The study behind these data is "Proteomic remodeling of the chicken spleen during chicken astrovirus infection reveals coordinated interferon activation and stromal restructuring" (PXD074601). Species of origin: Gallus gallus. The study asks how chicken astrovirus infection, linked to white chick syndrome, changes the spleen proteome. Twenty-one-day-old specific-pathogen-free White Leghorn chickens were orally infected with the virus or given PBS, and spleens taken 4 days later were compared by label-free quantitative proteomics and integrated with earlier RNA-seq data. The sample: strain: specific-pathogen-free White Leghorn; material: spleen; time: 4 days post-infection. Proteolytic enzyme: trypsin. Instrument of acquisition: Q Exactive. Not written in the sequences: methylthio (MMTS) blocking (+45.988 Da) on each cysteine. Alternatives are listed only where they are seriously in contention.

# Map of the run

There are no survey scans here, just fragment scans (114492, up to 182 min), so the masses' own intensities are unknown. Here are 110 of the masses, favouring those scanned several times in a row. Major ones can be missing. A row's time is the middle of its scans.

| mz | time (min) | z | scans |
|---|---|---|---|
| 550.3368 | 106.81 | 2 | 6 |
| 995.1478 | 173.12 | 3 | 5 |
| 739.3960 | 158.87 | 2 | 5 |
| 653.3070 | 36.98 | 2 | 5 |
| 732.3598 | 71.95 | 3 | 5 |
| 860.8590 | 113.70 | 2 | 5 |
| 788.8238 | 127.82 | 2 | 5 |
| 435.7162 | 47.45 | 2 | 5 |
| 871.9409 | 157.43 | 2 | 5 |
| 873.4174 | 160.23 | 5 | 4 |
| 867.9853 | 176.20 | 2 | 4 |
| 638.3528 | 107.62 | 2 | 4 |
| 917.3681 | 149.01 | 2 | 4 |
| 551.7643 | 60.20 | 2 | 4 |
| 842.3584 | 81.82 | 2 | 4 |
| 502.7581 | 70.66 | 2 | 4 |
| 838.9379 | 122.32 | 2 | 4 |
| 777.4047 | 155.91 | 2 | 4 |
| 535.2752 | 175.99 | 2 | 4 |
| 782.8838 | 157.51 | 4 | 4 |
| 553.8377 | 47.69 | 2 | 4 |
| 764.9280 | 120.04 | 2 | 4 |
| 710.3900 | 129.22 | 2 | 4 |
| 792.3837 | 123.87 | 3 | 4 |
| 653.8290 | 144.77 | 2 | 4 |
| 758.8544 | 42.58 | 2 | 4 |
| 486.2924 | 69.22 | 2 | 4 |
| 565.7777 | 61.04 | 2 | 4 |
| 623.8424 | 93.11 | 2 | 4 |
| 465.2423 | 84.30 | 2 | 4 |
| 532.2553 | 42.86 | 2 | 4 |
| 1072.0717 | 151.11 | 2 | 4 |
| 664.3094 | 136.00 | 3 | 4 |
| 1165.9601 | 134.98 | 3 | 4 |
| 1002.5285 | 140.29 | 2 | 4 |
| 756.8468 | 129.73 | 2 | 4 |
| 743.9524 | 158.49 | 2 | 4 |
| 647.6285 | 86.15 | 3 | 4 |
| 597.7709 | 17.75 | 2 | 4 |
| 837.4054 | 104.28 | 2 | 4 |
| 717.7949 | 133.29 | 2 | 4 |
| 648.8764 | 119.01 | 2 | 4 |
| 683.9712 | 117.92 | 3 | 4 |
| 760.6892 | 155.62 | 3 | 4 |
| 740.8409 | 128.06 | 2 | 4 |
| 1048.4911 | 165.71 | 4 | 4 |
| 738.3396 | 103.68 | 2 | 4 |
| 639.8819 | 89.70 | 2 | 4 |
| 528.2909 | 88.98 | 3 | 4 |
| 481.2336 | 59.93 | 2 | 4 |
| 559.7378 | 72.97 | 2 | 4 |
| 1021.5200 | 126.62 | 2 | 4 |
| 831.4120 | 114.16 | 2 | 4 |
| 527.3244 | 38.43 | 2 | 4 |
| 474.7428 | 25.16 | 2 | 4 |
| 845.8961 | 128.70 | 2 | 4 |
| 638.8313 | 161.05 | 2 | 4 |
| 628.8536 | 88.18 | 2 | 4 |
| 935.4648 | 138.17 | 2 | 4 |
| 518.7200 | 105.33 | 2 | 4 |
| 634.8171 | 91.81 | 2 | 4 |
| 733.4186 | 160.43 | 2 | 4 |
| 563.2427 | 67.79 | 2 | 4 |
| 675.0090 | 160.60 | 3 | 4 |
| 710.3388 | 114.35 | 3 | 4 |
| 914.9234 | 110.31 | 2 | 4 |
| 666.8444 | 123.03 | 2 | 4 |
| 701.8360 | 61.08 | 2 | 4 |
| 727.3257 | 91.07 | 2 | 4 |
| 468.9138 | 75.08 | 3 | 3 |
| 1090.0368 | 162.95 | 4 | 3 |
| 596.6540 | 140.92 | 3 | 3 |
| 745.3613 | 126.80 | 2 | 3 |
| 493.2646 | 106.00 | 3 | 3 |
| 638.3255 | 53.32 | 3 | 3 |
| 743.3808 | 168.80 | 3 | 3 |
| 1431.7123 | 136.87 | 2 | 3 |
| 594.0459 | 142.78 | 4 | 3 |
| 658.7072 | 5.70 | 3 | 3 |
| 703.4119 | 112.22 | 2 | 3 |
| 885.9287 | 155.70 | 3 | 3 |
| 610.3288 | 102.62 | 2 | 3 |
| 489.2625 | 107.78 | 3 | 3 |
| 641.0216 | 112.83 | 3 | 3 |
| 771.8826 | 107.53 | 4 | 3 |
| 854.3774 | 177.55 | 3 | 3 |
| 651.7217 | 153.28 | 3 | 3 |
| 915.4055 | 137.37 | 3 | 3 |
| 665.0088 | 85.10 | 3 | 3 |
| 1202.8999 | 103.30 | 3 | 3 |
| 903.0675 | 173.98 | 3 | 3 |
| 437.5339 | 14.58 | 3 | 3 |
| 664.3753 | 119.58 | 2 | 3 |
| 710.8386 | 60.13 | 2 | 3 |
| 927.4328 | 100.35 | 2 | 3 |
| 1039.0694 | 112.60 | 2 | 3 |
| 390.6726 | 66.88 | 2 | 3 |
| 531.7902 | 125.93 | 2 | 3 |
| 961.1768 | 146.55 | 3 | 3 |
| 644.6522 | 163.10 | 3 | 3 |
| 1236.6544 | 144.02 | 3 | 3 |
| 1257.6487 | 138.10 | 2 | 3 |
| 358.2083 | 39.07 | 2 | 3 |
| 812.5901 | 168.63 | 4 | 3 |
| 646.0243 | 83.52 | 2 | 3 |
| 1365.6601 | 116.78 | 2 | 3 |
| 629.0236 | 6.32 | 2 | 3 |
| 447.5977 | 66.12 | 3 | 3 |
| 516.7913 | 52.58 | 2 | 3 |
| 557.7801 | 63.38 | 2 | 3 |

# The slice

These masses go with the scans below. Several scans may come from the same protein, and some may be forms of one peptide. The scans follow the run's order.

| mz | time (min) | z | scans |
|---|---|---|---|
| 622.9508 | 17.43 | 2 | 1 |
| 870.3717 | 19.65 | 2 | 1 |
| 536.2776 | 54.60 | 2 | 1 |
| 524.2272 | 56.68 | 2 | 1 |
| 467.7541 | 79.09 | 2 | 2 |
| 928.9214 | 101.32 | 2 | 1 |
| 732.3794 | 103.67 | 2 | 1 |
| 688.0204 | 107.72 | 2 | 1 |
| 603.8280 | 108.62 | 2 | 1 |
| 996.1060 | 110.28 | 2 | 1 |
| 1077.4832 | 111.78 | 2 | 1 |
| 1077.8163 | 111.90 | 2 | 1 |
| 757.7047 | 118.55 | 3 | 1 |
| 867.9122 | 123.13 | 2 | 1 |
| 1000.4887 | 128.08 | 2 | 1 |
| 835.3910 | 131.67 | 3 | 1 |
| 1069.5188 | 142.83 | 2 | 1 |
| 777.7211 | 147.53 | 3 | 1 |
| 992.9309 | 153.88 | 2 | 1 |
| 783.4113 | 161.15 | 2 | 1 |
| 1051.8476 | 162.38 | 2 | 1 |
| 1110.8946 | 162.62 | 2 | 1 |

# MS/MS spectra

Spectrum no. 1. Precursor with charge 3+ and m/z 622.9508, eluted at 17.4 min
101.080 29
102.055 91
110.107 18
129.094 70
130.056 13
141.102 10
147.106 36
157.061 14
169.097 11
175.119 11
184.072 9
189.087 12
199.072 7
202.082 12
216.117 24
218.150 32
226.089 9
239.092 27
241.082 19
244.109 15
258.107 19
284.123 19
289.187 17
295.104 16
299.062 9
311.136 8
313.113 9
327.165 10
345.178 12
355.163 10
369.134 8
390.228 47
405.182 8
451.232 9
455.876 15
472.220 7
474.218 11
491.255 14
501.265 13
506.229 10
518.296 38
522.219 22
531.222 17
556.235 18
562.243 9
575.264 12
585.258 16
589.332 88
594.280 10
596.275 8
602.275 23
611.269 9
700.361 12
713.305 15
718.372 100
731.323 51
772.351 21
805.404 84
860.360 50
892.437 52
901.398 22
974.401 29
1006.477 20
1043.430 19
Rank 1: KSEEQEENSSEAQTAAK picked at isotope +1, 99%
Labelled peaks:
102.055 Imm-E
184.072 internal NS-H2O
202.082 internal NS
218.150 y2+
258.107 internal EQ
289.187 y3+
327.165 b3-H2O+
345.178 b3+
390.228 y4+
474.218 b4+
501.265 y5-NH3+
518.296 y5+
522.219 b9-H2O++
531.222 b9++
585.258 b5-NH3+
589.332 y6+
602.275 b5+
700.361 y7-H2O+
713.305 b6-H2O+
718.372 y7+
731.323 b6+
805.404 y8+
860.360 b7+
892.437 y9+
974.401 b8+
1006.477 y10+
1043.430 b9-H2O+

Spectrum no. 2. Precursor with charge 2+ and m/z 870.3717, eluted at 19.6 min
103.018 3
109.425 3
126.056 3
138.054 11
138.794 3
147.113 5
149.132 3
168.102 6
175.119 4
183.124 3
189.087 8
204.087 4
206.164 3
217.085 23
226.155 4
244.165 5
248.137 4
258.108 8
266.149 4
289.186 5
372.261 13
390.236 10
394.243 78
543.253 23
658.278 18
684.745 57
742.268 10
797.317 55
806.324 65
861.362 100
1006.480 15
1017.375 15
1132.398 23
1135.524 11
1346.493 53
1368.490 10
Rank 1: SEEQEENSSEAQTAAK picked at isotope +2, 60% / SEEQ[+0.9840]EENSSEAQTAAK picked at isotope +1, 25%
A deamidated peptide is hard to tell from a heavier isotope of the unmodified one.
Labelled peaks (first sequence):
147.113 y1+
189.087 a2+
217.085 b2+
289.186 y3+
390.236 y4+
1006.480 y10+
1132.398 b10-NH3+
1135.524 y11+

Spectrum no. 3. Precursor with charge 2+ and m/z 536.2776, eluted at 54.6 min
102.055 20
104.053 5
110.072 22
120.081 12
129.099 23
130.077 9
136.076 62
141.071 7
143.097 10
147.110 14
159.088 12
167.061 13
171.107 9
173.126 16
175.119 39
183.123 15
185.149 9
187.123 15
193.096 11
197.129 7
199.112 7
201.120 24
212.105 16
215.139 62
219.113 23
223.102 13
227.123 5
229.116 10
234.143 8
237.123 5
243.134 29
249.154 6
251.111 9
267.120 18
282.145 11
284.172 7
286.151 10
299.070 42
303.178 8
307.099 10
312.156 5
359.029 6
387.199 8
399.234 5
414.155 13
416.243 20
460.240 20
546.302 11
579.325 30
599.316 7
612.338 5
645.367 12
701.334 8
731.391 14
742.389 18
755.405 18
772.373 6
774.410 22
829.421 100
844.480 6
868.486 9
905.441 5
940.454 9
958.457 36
Rank 1: LESYYIQR, 99%
Labelled peaks:
102.055 Imm-E
136.076 Imm-Y
175.119 y1+
215.139 a2+
243.134 b2+
286.151 y2-NH3+
303.178 y2+
312.156 b3-H2O+
399.234 y3-NH3+
579.325 y4+
742.389 y5+
829.421 y6+
940.454 y7-H2O+
958.457 y7+

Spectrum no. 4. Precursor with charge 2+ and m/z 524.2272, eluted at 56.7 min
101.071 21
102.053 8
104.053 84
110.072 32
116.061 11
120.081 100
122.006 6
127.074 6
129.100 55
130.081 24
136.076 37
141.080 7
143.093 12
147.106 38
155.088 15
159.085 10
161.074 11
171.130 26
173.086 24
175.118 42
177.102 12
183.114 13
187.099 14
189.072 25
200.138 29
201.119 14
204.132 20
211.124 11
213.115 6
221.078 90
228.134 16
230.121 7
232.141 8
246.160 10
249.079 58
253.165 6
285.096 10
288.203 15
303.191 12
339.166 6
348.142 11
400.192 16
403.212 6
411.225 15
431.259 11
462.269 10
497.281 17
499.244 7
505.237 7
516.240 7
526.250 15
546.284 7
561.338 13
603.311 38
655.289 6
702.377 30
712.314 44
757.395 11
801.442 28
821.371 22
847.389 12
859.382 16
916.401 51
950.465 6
Rank 1: MGFGEDYTK, 99%
Labelled peaks:
104.053 Imm-M
120.081 Imm-F
136.076 Imm-Y
161.074 a2+
189.072 b2+
411.225 y3+
526.250 y4+
655.289 y5+
712.314 y6+
859.382 y7+
916.401 y8+

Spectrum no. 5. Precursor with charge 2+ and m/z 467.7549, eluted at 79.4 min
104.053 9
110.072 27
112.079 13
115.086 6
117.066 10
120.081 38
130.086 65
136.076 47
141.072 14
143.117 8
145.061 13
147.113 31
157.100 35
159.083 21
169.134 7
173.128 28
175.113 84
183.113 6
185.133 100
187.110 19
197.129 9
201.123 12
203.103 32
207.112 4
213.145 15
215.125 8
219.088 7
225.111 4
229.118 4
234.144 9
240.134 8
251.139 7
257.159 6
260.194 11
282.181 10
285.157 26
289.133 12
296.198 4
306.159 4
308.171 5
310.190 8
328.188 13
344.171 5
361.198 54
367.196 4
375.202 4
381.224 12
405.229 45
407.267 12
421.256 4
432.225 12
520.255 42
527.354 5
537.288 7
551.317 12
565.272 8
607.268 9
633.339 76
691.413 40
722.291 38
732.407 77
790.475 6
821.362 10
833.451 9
Rank 1: TTVLDVMR, 99%
Labelled peaks:
104.053 Imm-M
203.103 b2+
289.133 y2-NH3+
306.159 y2+
308.171 y5-H2O++
328.188 internal VLD
405.229 y3+
520.255 y4+
633.339 y5+
732.407 y6+
833.451 y7+

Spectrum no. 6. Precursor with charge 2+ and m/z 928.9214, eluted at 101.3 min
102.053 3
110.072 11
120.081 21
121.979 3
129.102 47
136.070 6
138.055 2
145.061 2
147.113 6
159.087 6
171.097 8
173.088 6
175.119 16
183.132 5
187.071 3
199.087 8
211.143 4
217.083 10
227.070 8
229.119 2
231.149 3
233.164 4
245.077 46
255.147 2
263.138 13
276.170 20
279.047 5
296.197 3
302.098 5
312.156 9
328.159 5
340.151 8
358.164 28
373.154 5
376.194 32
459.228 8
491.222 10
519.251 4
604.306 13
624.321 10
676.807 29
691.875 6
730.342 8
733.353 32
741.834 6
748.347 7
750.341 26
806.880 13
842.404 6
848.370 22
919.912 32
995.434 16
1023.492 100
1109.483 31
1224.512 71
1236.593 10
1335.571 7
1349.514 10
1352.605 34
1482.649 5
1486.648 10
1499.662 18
Rank 1: EDIFKDNFDELDNSR, 99%
Labelled peaks:
120.081 Imm-F
175.119 y1+
217.083 a2+
227.070 b2-H2O+
229.119 internal DI
245.077 b2+
276.170 internal FK
340.151 b3-H2O+
358.164 b3+
376.194 y3+
491.222 y4+
604.306 y5+
676.807 y11++
730.342 b6-H2O+
733.353 y6+
741.834 y12-NH3++
748.347 b6+
750.341 y12++
806.880 y13++
848.370 y7+
919.912 precursor-H2O++
995.434 y8+
1109.483 y9+
1224.512 y10+
1335.571 y11-NH3+
1352.605 y11+
1482.649 y12-NH3+
1499.662 y12+

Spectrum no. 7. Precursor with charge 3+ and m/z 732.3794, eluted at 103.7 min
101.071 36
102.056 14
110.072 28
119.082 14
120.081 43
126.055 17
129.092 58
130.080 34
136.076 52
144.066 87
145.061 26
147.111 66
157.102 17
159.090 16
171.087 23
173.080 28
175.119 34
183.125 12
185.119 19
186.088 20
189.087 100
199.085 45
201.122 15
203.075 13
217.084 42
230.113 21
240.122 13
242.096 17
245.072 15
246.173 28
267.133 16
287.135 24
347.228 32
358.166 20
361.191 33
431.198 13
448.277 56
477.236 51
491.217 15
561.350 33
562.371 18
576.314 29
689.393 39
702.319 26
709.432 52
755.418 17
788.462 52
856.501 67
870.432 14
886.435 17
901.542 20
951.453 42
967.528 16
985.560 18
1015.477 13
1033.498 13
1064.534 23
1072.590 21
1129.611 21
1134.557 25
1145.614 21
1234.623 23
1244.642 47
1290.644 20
Rank 1: no peptide assigned

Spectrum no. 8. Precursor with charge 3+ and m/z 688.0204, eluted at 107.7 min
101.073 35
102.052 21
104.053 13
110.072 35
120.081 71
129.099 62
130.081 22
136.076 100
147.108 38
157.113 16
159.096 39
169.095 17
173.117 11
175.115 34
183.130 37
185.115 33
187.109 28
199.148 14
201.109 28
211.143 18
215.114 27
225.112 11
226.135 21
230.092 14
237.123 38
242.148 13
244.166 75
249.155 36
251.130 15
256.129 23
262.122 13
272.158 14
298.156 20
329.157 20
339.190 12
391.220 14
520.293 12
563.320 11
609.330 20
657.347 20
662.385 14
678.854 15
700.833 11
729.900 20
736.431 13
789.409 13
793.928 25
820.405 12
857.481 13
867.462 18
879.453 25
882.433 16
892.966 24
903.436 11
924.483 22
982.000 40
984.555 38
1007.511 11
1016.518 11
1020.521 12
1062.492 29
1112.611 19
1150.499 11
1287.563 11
Rank 1: VDNFQSRPEDIVVATFPK, 90%
Labelled peaks:
120.081 Imm-F
187.109 a2+
244.166 y2+
272.158 internal VAT
563.320 y5+
662.385 y6+
700.833 b12++
729.900 y13++
793.928 y14++
867.462 y15++
924.483 y16++
982.000 y17++

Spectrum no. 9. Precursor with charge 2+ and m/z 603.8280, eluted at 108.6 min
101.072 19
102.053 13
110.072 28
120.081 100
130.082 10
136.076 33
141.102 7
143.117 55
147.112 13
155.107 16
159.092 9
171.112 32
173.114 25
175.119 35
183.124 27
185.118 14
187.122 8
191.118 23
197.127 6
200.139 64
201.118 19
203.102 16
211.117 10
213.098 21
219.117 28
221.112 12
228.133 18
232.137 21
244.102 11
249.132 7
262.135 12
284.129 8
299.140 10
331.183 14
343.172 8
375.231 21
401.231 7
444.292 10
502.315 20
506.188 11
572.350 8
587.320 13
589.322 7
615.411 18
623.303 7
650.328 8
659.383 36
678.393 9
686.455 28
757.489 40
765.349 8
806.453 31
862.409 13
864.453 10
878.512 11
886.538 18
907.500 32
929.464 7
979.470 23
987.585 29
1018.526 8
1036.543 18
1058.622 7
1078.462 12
Rank 1: GLETFSQLVGR, 99%
Labelled peaks:
101.072 Imm-Q
102.053 Imm-E
120.081 Imm-F
143.117 a2+
171.112 b2+
175.119 y1+
232.137 y2+
444.292 y4+
572.350 y5+
659.383 y6+
806.453 y7+
907.500 y8+
1018.526 y9-H2O+
1036.543 y9+
Another precursor seems to contribute: FATEAAITILR/2 at m/z 603.35, with y6+ 686.455, y7+ 757.489, y8+ 886.538, y9+ 987.585, y10+ 1058.622

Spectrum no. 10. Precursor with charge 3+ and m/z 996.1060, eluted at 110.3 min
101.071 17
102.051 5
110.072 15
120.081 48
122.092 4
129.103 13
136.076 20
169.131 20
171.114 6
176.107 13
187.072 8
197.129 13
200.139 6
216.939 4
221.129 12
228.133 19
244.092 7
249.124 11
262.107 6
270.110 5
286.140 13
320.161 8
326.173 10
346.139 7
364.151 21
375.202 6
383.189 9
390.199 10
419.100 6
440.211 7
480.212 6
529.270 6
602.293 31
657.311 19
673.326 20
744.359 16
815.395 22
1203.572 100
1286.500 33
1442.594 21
Rank 1: FTDLGEEEEDDFGGLQPSGFAAGSASHSK picked at isotope +1, 90%
Labelled peaks:
101.071 Imm-Q
110.072 Imm-H
120.081 Imm-F
129.103 y1-H2O+
171.114 internal LG
187.072 internal GE
221.129 a2+
228.133 internal GGL
249.124 b2+
286.140 internal DLG
346.139 b3-H2O+
364.151 b3+
375.202 internal FGGL
529.270 y5+
602.293 y13++
657.311 y14-H2O++
673.326 y7+
744.359 y8+
815.395 y9+
1203.572 y13+

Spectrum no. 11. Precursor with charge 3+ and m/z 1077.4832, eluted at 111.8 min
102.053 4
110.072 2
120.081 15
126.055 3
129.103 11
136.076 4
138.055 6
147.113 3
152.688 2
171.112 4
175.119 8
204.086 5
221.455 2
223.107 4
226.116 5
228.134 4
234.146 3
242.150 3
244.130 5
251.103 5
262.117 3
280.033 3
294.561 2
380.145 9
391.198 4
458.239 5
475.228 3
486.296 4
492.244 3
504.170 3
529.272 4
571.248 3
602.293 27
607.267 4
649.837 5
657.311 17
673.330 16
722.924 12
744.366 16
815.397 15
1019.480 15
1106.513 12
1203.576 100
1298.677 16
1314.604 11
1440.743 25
Rank 1: DKFTDLGEEEEDDFGGLQPSGFAAGSASHSK picked at isotope +2, 90%
Labelled peaks:
110.072 Imm-H
120.081 Imm-F
129.103 y1-H2O+
147.113 y1+
171.112 internal LG
226.116 b2-H2O+
228.134 internal GGL
234.146 y2+
242.150 internal LQ
244.130 b2+
262.117 internal FGG
391.198 b3+
458.239 y4+
475.228 b4-NH3+
492.244 b4+
529.272 y5+
602.293 y13++
607.267 b5+
657.311 y14-H2O++
673.330 y7+
744.366 y8+
815.397 y9+
1019.480 y11+
1106.513 y12+
1203.576 y13+
1314.604 y14-NH3+

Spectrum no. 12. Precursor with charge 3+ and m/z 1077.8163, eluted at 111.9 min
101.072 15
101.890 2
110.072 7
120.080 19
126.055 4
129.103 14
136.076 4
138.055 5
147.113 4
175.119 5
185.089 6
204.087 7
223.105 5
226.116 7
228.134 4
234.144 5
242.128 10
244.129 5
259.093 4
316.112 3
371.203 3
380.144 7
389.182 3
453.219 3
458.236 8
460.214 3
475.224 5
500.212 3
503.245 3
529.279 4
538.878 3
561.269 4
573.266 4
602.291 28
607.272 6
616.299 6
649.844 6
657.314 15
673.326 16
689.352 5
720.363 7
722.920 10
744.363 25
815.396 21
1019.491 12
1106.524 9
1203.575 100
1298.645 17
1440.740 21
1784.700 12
Rank 1: DKFTDLGEEEEDDFGGLQPSGFAAGSASHSK picked at isotope +3, 98%
Labelled peaks:
101.072 Imm-Q
110.072 Imm-H
120.080 Imm-F
129.103 y1-H2O+
147.113 y1+
226.116 b2-H2O+
228.134 internal GGL
234.144 y2+
244.129 b2+
259.093 internal EE
316.112 internal GEE
371.203 y3+
389.182 internal PSGF
458.236 y4+
602.291 y13++
607.272 b5+
616.299 y6+
657.314 y14-H2O++
673.326 y7+
720.363 b6+
744.363 y8+
815.396 y9+
1019.491 y11+
1106.524 y12+
1203.575 y13+
1784.700 b16+

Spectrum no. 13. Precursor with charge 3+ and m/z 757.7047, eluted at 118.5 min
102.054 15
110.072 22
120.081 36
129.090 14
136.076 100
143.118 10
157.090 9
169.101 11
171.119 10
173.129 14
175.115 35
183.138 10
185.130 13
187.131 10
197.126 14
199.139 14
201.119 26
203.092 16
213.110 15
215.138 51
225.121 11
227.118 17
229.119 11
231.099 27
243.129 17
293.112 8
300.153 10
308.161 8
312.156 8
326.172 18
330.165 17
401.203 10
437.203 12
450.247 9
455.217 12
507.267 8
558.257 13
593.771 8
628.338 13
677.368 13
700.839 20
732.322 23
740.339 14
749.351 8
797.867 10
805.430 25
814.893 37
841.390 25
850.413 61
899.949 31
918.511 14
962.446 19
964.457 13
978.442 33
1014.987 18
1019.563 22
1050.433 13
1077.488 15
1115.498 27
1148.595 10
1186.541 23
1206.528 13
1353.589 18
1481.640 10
Rank 1: ELTEVALDTIAHHTSFEAMR, 99%
Labelled peaks:
102.054 a1+
110.072 Imm-H
120.081 Imm-F
215.138 a2+
225.121 b2-H2O+
229.119 internal EV
231.099 internal TE
243.129 b2+
300.153 internal EVA
312.156 internal TEV-H2O
326.172 b3-H2O+
330.165 internal TEV
401.203 internal TEVA
455.217 b4-H2O+
558.257 y9++
593.771 y10++
700.839 y12++
740.339 y6+
749.351 y13-H2O++
814.893 y14++
841.390 y7+
850.413 y15++
899.949 y16++
964.457 y17++
978.442 y8+
1014.987 y18++
1115.498 y9+
1186.541 y10+

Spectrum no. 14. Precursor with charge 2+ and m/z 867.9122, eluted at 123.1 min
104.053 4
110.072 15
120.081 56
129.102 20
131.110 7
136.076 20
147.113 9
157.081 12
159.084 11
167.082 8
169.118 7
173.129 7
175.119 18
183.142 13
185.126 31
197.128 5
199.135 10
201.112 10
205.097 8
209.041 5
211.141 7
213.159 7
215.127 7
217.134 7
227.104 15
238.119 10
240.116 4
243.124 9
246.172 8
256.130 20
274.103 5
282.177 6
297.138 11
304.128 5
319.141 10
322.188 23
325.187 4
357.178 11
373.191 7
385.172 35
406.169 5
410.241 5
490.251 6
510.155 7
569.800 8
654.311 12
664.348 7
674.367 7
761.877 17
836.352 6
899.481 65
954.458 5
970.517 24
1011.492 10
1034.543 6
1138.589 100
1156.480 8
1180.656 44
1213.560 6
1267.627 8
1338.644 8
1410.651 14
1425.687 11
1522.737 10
Rank 1: SCFGNPLAPQALEDVK, 90%
Labelled peaks:
120.081 Imm-F
129.102 y1-H2O+
147.113 y1+
209.041 a2+
319.141 internal FGN
325.187 internal NPL
410.241 internal LAPQ
490.251 y4+
654.311 internal PQALED
674.367 y6+
836.352 b8+
899.481 y8+
970.517 y9+
1180.656 y11+

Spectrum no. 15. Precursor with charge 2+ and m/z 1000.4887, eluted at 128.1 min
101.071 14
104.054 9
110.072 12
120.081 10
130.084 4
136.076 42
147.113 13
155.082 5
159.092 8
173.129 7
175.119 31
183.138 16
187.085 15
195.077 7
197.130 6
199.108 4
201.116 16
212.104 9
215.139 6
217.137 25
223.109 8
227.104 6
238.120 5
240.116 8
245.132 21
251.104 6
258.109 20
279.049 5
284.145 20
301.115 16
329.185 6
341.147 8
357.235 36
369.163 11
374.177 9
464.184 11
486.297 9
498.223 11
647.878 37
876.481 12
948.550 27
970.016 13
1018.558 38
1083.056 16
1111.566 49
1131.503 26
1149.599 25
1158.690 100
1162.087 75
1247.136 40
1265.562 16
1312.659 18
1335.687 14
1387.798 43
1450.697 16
Rank 1: ISYGQDWMAAYQVEPLK picked at isotope +1, 90%
Labelled peaks:
101.071 Imm-Q
104.054 Imm-M
136.076 Imm-Y
147.113 y1+
159.092 Imm-W
173.129 a2+
486.297 y4+
876.481 y7+
1018.558 y9+
1149.599 y10+
1335.687 y11+
1450.697 y12+

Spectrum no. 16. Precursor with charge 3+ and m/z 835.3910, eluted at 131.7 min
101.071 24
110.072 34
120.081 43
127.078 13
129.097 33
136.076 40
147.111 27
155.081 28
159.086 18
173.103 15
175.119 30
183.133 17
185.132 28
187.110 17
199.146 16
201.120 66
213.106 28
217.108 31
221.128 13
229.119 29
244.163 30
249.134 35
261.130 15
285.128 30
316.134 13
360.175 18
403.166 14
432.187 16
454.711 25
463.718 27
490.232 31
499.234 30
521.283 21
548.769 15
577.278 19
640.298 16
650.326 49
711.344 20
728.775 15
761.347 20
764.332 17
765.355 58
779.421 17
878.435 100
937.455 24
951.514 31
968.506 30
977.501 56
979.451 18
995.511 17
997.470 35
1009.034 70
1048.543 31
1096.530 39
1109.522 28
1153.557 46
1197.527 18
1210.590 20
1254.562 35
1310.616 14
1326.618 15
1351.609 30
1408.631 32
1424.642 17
Rank 1: FHFAHAAGSAVGPGCAVLDEAFQR, 99%
Labelled peaks:
101.071 Imm-Q
110.072 Imm-H
120.081 Imm-F
155.081 internal GP
175.119 y1+
229.119 internal LD
454.711 b9-H2O++
463.718 b9++
490.232 b10-H2O++
499.234 b10++
521.283 y4+
548.769 b11++
577.278 b12++
640.298 b5+
650.326 y5+
711.344 b6+
764.332 b16++
765.355 y6+
878.435 y7+
977.501 y8+
979.451 b10-H2O+
997.470 b10+
1048.543 y9+
1096.530 b11+
1153.557 b12+
1197.527 y10+
1254.562 y11+
1351.609 y12+
1408.631 y13+

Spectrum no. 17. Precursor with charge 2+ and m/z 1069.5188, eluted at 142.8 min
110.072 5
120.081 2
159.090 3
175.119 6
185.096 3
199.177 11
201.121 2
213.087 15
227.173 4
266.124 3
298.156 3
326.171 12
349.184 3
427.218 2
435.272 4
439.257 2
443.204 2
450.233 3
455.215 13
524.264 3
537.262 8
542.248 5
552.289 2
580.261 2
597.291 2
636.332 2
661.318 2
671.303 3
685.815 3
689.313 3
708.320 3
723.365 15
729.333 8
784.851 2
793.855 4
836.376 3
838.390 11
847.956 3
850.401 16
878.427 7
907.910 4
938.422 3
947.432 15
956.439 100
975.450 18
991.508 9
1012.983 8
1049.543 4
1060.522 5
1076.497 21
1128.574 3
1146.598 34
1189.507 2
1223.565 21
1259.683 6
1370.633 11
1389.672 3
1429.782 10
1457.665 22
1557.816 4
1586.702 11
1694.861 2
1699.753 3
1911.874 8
Rank 1: LLPDLESFFTHDSVSTSSR, 99%
Labelled peaks:
110.072 Imm-H
120.081 Imm-F
175.119 y1+
213.087 internal PD
227.173 b2+
326.171 internal LPD
349.184 y3+
439.257 b4+
450.233 y4+
455.215 internal PDLE
537.262 y5+
542.248 internal PDLES
636.332 y6+
685.815 y12++
689.313 internal PDLESF
723.365 y7+
729.333 y13++
784.851 y14-H2O++
793.855 y14++
838.390 y8+
850.401 y15++
907.910 y16++
947.432 y17-H2O++
956.439 y17++
975.450 y9+
1012.983 y18++
1060.522 precursor-H2O++
1076.497 y10+
1223.565 y11+
1370.633 y12+
1457.665 y13+
1586.702 y14+
1911.874 y17+

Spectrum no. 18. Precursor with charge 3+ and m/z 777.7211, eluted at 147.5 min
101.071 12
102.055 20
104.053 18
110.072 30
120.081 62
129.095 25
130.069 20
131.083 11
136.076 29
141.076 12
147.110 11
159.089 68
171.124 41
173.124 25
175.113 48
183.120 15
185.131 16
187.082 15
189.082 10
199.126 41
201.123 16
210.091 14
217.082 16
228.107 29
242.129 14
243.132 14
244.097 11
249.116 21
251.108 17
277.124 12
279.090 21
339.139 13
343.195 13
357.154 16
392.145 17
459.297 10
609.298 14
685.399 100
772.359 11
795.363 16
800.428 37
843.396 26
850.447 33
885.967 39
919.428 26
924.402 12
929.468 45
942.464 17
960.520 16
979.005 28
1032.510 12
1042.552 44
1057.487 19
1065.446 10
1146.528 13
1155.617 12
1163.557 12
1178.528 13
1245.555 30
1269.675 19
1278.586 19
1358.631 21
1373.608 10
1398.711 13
Rank 1: GTSEWATSLENLLEDPEGVKR, 99%
Labelled peaks:
102.055 Imm-E
131.083 a2+
159.089 Imm-W
459.297 y4+
685.399 y6+
800.428 y7+
850.447 y15++
885.967 y16++
929.468 y8+
979.005 y17++
1042.552 y9+
1269.675 y11+
1398.711 y12+

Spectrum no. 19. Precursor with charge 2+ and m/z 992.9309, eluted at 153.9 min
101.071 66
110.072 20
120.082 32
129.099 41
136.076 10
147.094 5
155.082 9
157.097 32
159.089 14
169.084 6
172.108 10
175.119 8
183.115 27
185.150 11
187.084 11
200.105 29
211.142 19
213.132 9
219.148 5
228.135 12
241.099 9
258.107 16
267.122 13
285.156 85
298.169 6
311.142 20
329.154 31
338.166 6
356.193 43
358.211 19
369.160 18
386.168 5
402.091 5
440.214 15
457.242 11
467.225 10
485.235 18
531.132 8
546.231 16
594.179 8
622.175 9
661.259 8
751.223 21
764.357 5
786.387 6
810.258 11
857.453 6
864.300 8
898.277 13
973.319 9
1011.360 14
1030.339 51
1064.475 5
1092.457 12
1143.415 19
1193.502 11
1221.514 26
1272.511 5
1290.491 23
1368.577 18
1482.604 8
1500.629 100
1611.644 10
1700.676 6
Rank 1: GVQAEPLFIGYCDHEFGG, 99%
Labelled peaks:
101.071 Imm-Q
110.072 Imm-H
120.082 Imm-F
136.076 Imm-Y
157.097 b2+
172.108 internal QA-CO
200.105 internal QA
228.135 internal VQ
285.156 b3+
356.193 b4+
358.211 internal PLF
402.091 internal CDH
457.242 a5+
467.225 b5-H2O+
485.235 b5+
531.132 internal CDHE
546.231 y5+
661.259 y6+
810.258 y7+
973.319 y8+
1030.339 y9+
1143.415 y10+
1290.491 y11+
1500.629 y13+

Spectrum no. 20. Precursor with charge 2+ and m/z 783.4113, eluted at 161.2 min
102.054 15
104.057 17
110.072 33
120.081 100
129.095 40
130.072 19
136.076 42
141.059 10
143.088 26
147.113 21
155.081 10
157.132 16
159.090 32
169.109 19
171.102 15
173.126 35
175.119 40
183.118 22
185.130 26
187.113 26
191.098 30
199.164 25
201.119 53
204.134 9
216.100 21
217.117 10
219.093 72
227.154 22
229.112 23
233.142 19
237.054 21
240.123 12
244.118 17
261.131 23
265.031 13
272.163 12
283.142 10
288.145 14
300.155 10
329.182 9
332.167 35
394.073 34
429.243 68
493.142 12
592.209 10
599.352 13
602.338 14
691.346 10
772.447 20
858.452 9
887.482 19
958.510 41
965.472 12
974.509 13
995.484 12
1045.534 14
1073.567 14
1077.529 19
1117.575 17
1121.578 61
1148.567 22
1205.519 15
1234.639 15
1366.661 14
Rank 1: SMLLYADAVWGALR, 98%
Labelled peaks:
136.076 Imm-Y
159.090 Imm-W
175.119 y1+
332.167 b3+
602.338 y5+
772.447 y7+
887.482 y8+
958.510 y9+
1121.578 y10+
1234.639 y11+

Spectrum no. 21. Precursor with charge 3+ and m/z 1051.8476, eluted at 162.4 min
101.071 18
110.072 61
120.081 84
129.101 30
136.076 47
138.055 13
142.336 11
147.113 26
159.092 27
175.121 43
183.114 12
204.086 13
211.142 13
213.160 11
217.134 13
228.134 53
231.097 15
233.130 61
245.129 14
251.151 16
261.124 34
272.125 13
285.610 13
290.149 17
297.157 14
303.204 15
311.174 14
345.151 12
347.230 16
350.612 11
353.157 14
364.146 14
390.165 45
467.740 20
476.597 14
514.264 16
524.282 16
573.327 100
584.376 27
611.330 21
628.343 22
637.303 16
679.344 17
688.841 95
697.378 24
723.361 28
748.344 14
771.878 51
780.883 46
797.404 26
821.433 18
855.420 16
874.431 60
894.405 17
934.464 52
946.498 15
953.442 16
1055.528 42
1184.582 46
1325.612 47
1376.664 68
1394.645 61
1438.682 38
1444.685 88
Rank 1: LNVFHWHIVDDPSFPYESFTFPELSK picked at isotope +2, 99%
Labelled peaks:
110.072 Imm-H
120.081 Imm-F
129.101 y1-H2O+
136.076 Imm-Y
147.113 y1+
159.092 Imm-W
213.160 internal IV
217.134 internal FP-CO
228.134 b2+
233.130 internal PY-CO
245.129 internal FP
251.151 internal HI
261.124 internal PY
347.230 y3+
390.165 internal PYE
467.740 b7++
524.282 b8++
573.327 y5+
611.330 b5+
688.841 b11++
771.878 b13-H2O++
780.883 b13++
797.404 b6+
821.433 y7+
934.464 b7+
1055.528 y9+
1184.582 y10+
1376.664 b11+
1394.645 b23-NH3++
1444.685 y12+

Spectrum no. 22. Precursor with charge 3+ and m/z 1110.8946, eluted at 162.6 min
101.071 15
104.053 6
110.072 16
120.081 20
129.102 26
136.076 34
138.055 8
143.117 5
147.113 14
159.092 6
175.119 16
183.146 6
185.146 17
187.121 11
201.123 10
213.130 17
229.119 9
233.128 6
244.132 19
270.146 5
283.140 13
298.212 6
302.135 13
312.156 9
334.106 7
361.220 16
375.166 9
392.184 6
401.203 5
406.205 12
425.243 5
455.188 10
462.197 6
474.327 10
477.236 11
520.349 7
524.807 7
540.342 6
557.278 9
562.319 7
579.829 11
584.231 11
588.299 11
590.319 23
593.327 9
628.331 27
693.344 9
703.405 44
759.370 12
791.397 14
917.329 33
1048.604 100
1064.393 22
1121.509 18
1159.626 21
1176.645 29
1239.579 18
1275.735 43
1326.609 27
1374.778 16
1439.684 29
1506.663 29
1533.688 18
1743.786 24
Rank 1: LVETYSVFPNQDEMSDVVVQPYNSLLTLK picked at isotope +2, 85%
Labelled peaks:
101.071 Imm-Q
104.053 Imm-M
120.081 Imm-F
129.102 y1-H2O+
136.076 Imm-Y
147.113 y1+
298.212 internal VVV
302.135 internal SDV
334.106 internal MSD
375.166 internal PYN
401.203 internal SDVV
425.243 b4-H2O+
455.188 internal PNQD
462.197 internal PYNS
474.327 y4+
524.807 y9++
579.829 y10-H2O++
584.231 internal PNQDE
588.299 b5-H2O+
693.344 b6+
1048.604 y9+
1159.626 y10-NH3+
1176.645 y10+
1275.735 y11+
1374.778 y12+

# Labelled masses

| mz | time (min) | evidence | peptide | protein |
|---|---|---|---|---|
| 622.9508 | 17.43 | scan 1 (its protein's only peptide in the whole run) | KSEEQEENSSEAQTAAK picked at isotope +1 | RGS10 (rests on one peptide) |
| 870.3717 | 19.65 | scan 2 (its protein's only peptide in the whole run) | SEEQEENSSEAQTAAK picked at isotope +2 (uncertain) | RGS10 (rests on one peptide) |
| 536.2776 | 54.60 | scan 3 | LESYYIQR | HEXA |
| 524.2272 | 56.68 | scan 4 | MGFGEDYTK | HEXA |
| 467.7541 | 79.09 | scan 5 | TTVLDVMR | TUBG1 |
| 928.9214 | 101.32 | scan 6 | EDIFKDNFDELDNSR | TUBG1 |
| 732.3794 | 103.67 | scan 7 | unknown | - |
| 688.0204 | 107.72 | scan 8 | VDNFQSRPEDIVVATFPK | SULT1B |
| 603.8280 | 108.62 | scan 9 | GLETFSQLVGR | HEXA |
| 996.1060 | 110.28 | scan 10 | FTDLGEEEEDDFGGLQPSGFAAGSASHSK picked at isotope +1 | FGA |
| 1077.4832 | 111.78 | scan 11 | DKFTDLGEEEEDDFGGLQPSGFAAGSASHSK picked at isotope +2 | FGA |
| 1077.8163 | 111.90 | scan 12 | DKFTDLGEEEEDDFGGLQPSGFAAGSASHSK picked at isotope +3 | FGA |
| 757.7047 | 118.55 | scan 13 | ELTEVALDTIAHHTSFEAMR | SULT1B |
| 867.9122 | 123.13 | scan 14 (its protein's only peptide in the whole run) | SCFGNPLAPQALEDVK | RHOT2 (rests on one peptide) |
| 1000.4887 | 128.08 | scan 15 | ISYGQDWMAAYQVEPLK picked at isotope +1 | HEXA |
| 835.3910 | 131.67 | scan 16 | FHFAHAAGSAVGPGCAVLDEAFQR | HEXA |
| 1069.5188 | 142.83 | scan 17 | LLPDLESFFTHDSVSTSSR | FGA |
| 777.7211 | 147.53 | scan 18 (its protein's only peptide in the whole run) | GTSEWATSLENLLEDPEGVKR | RGS10 (rests on one peptide) |
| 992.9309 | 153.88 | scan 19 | GVQAEPLFIGYCDHEFGG | HEXA |
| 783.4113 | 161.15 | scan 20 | SMLLYADAVWGALR | HEXA |
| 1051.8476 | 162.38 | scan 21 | LNVFHWHIVDDPSFPYESFTFPELSK picked at isotope +2 | HEXA |
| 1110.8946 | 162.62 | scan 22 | LVETYSVFPNQDEMSDVVVQPYNSLLTLK picked at isotope +2 | TUBG1 |

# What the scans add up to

- Scans 1, 2 and 18: 3 peptides of Regulator of G protein signaling 10 (RGS10, A0A1L1RQE4). These scans cover residues 34-54 and 157-173 of its 181 residues.
- Scans 3, 4, 9, 15, 16, 19, 20 and 21: 8 peptides of Beta-hexosaminidase (HEXA, A0A8V0ZD93). These scans cover residues 46-69, 123-147, 197-222, 341-357, 422-438 and 508-525 of its 526 residues.
- Scans 5, 6 and 22: 3 peptides of Tubulin gamma chain (TUBG1, A0A8V0ZQB5). These scans cover residues 165-193, 304-311 and 427-441 of its 467 residues.
- Scans 8 and 13: 2 peptides of Sulfotransferase (SULT1B, A0A8V0XP18). These scans cover residues 31-48 and 215-234 of its 296 residues.
- Scans 10, 11, 12 and 17: 3 peptides of Fibrinogen alpha chain (FGA, P14448). These scans cover residues 367-385 and 410-440 of its 741 residues.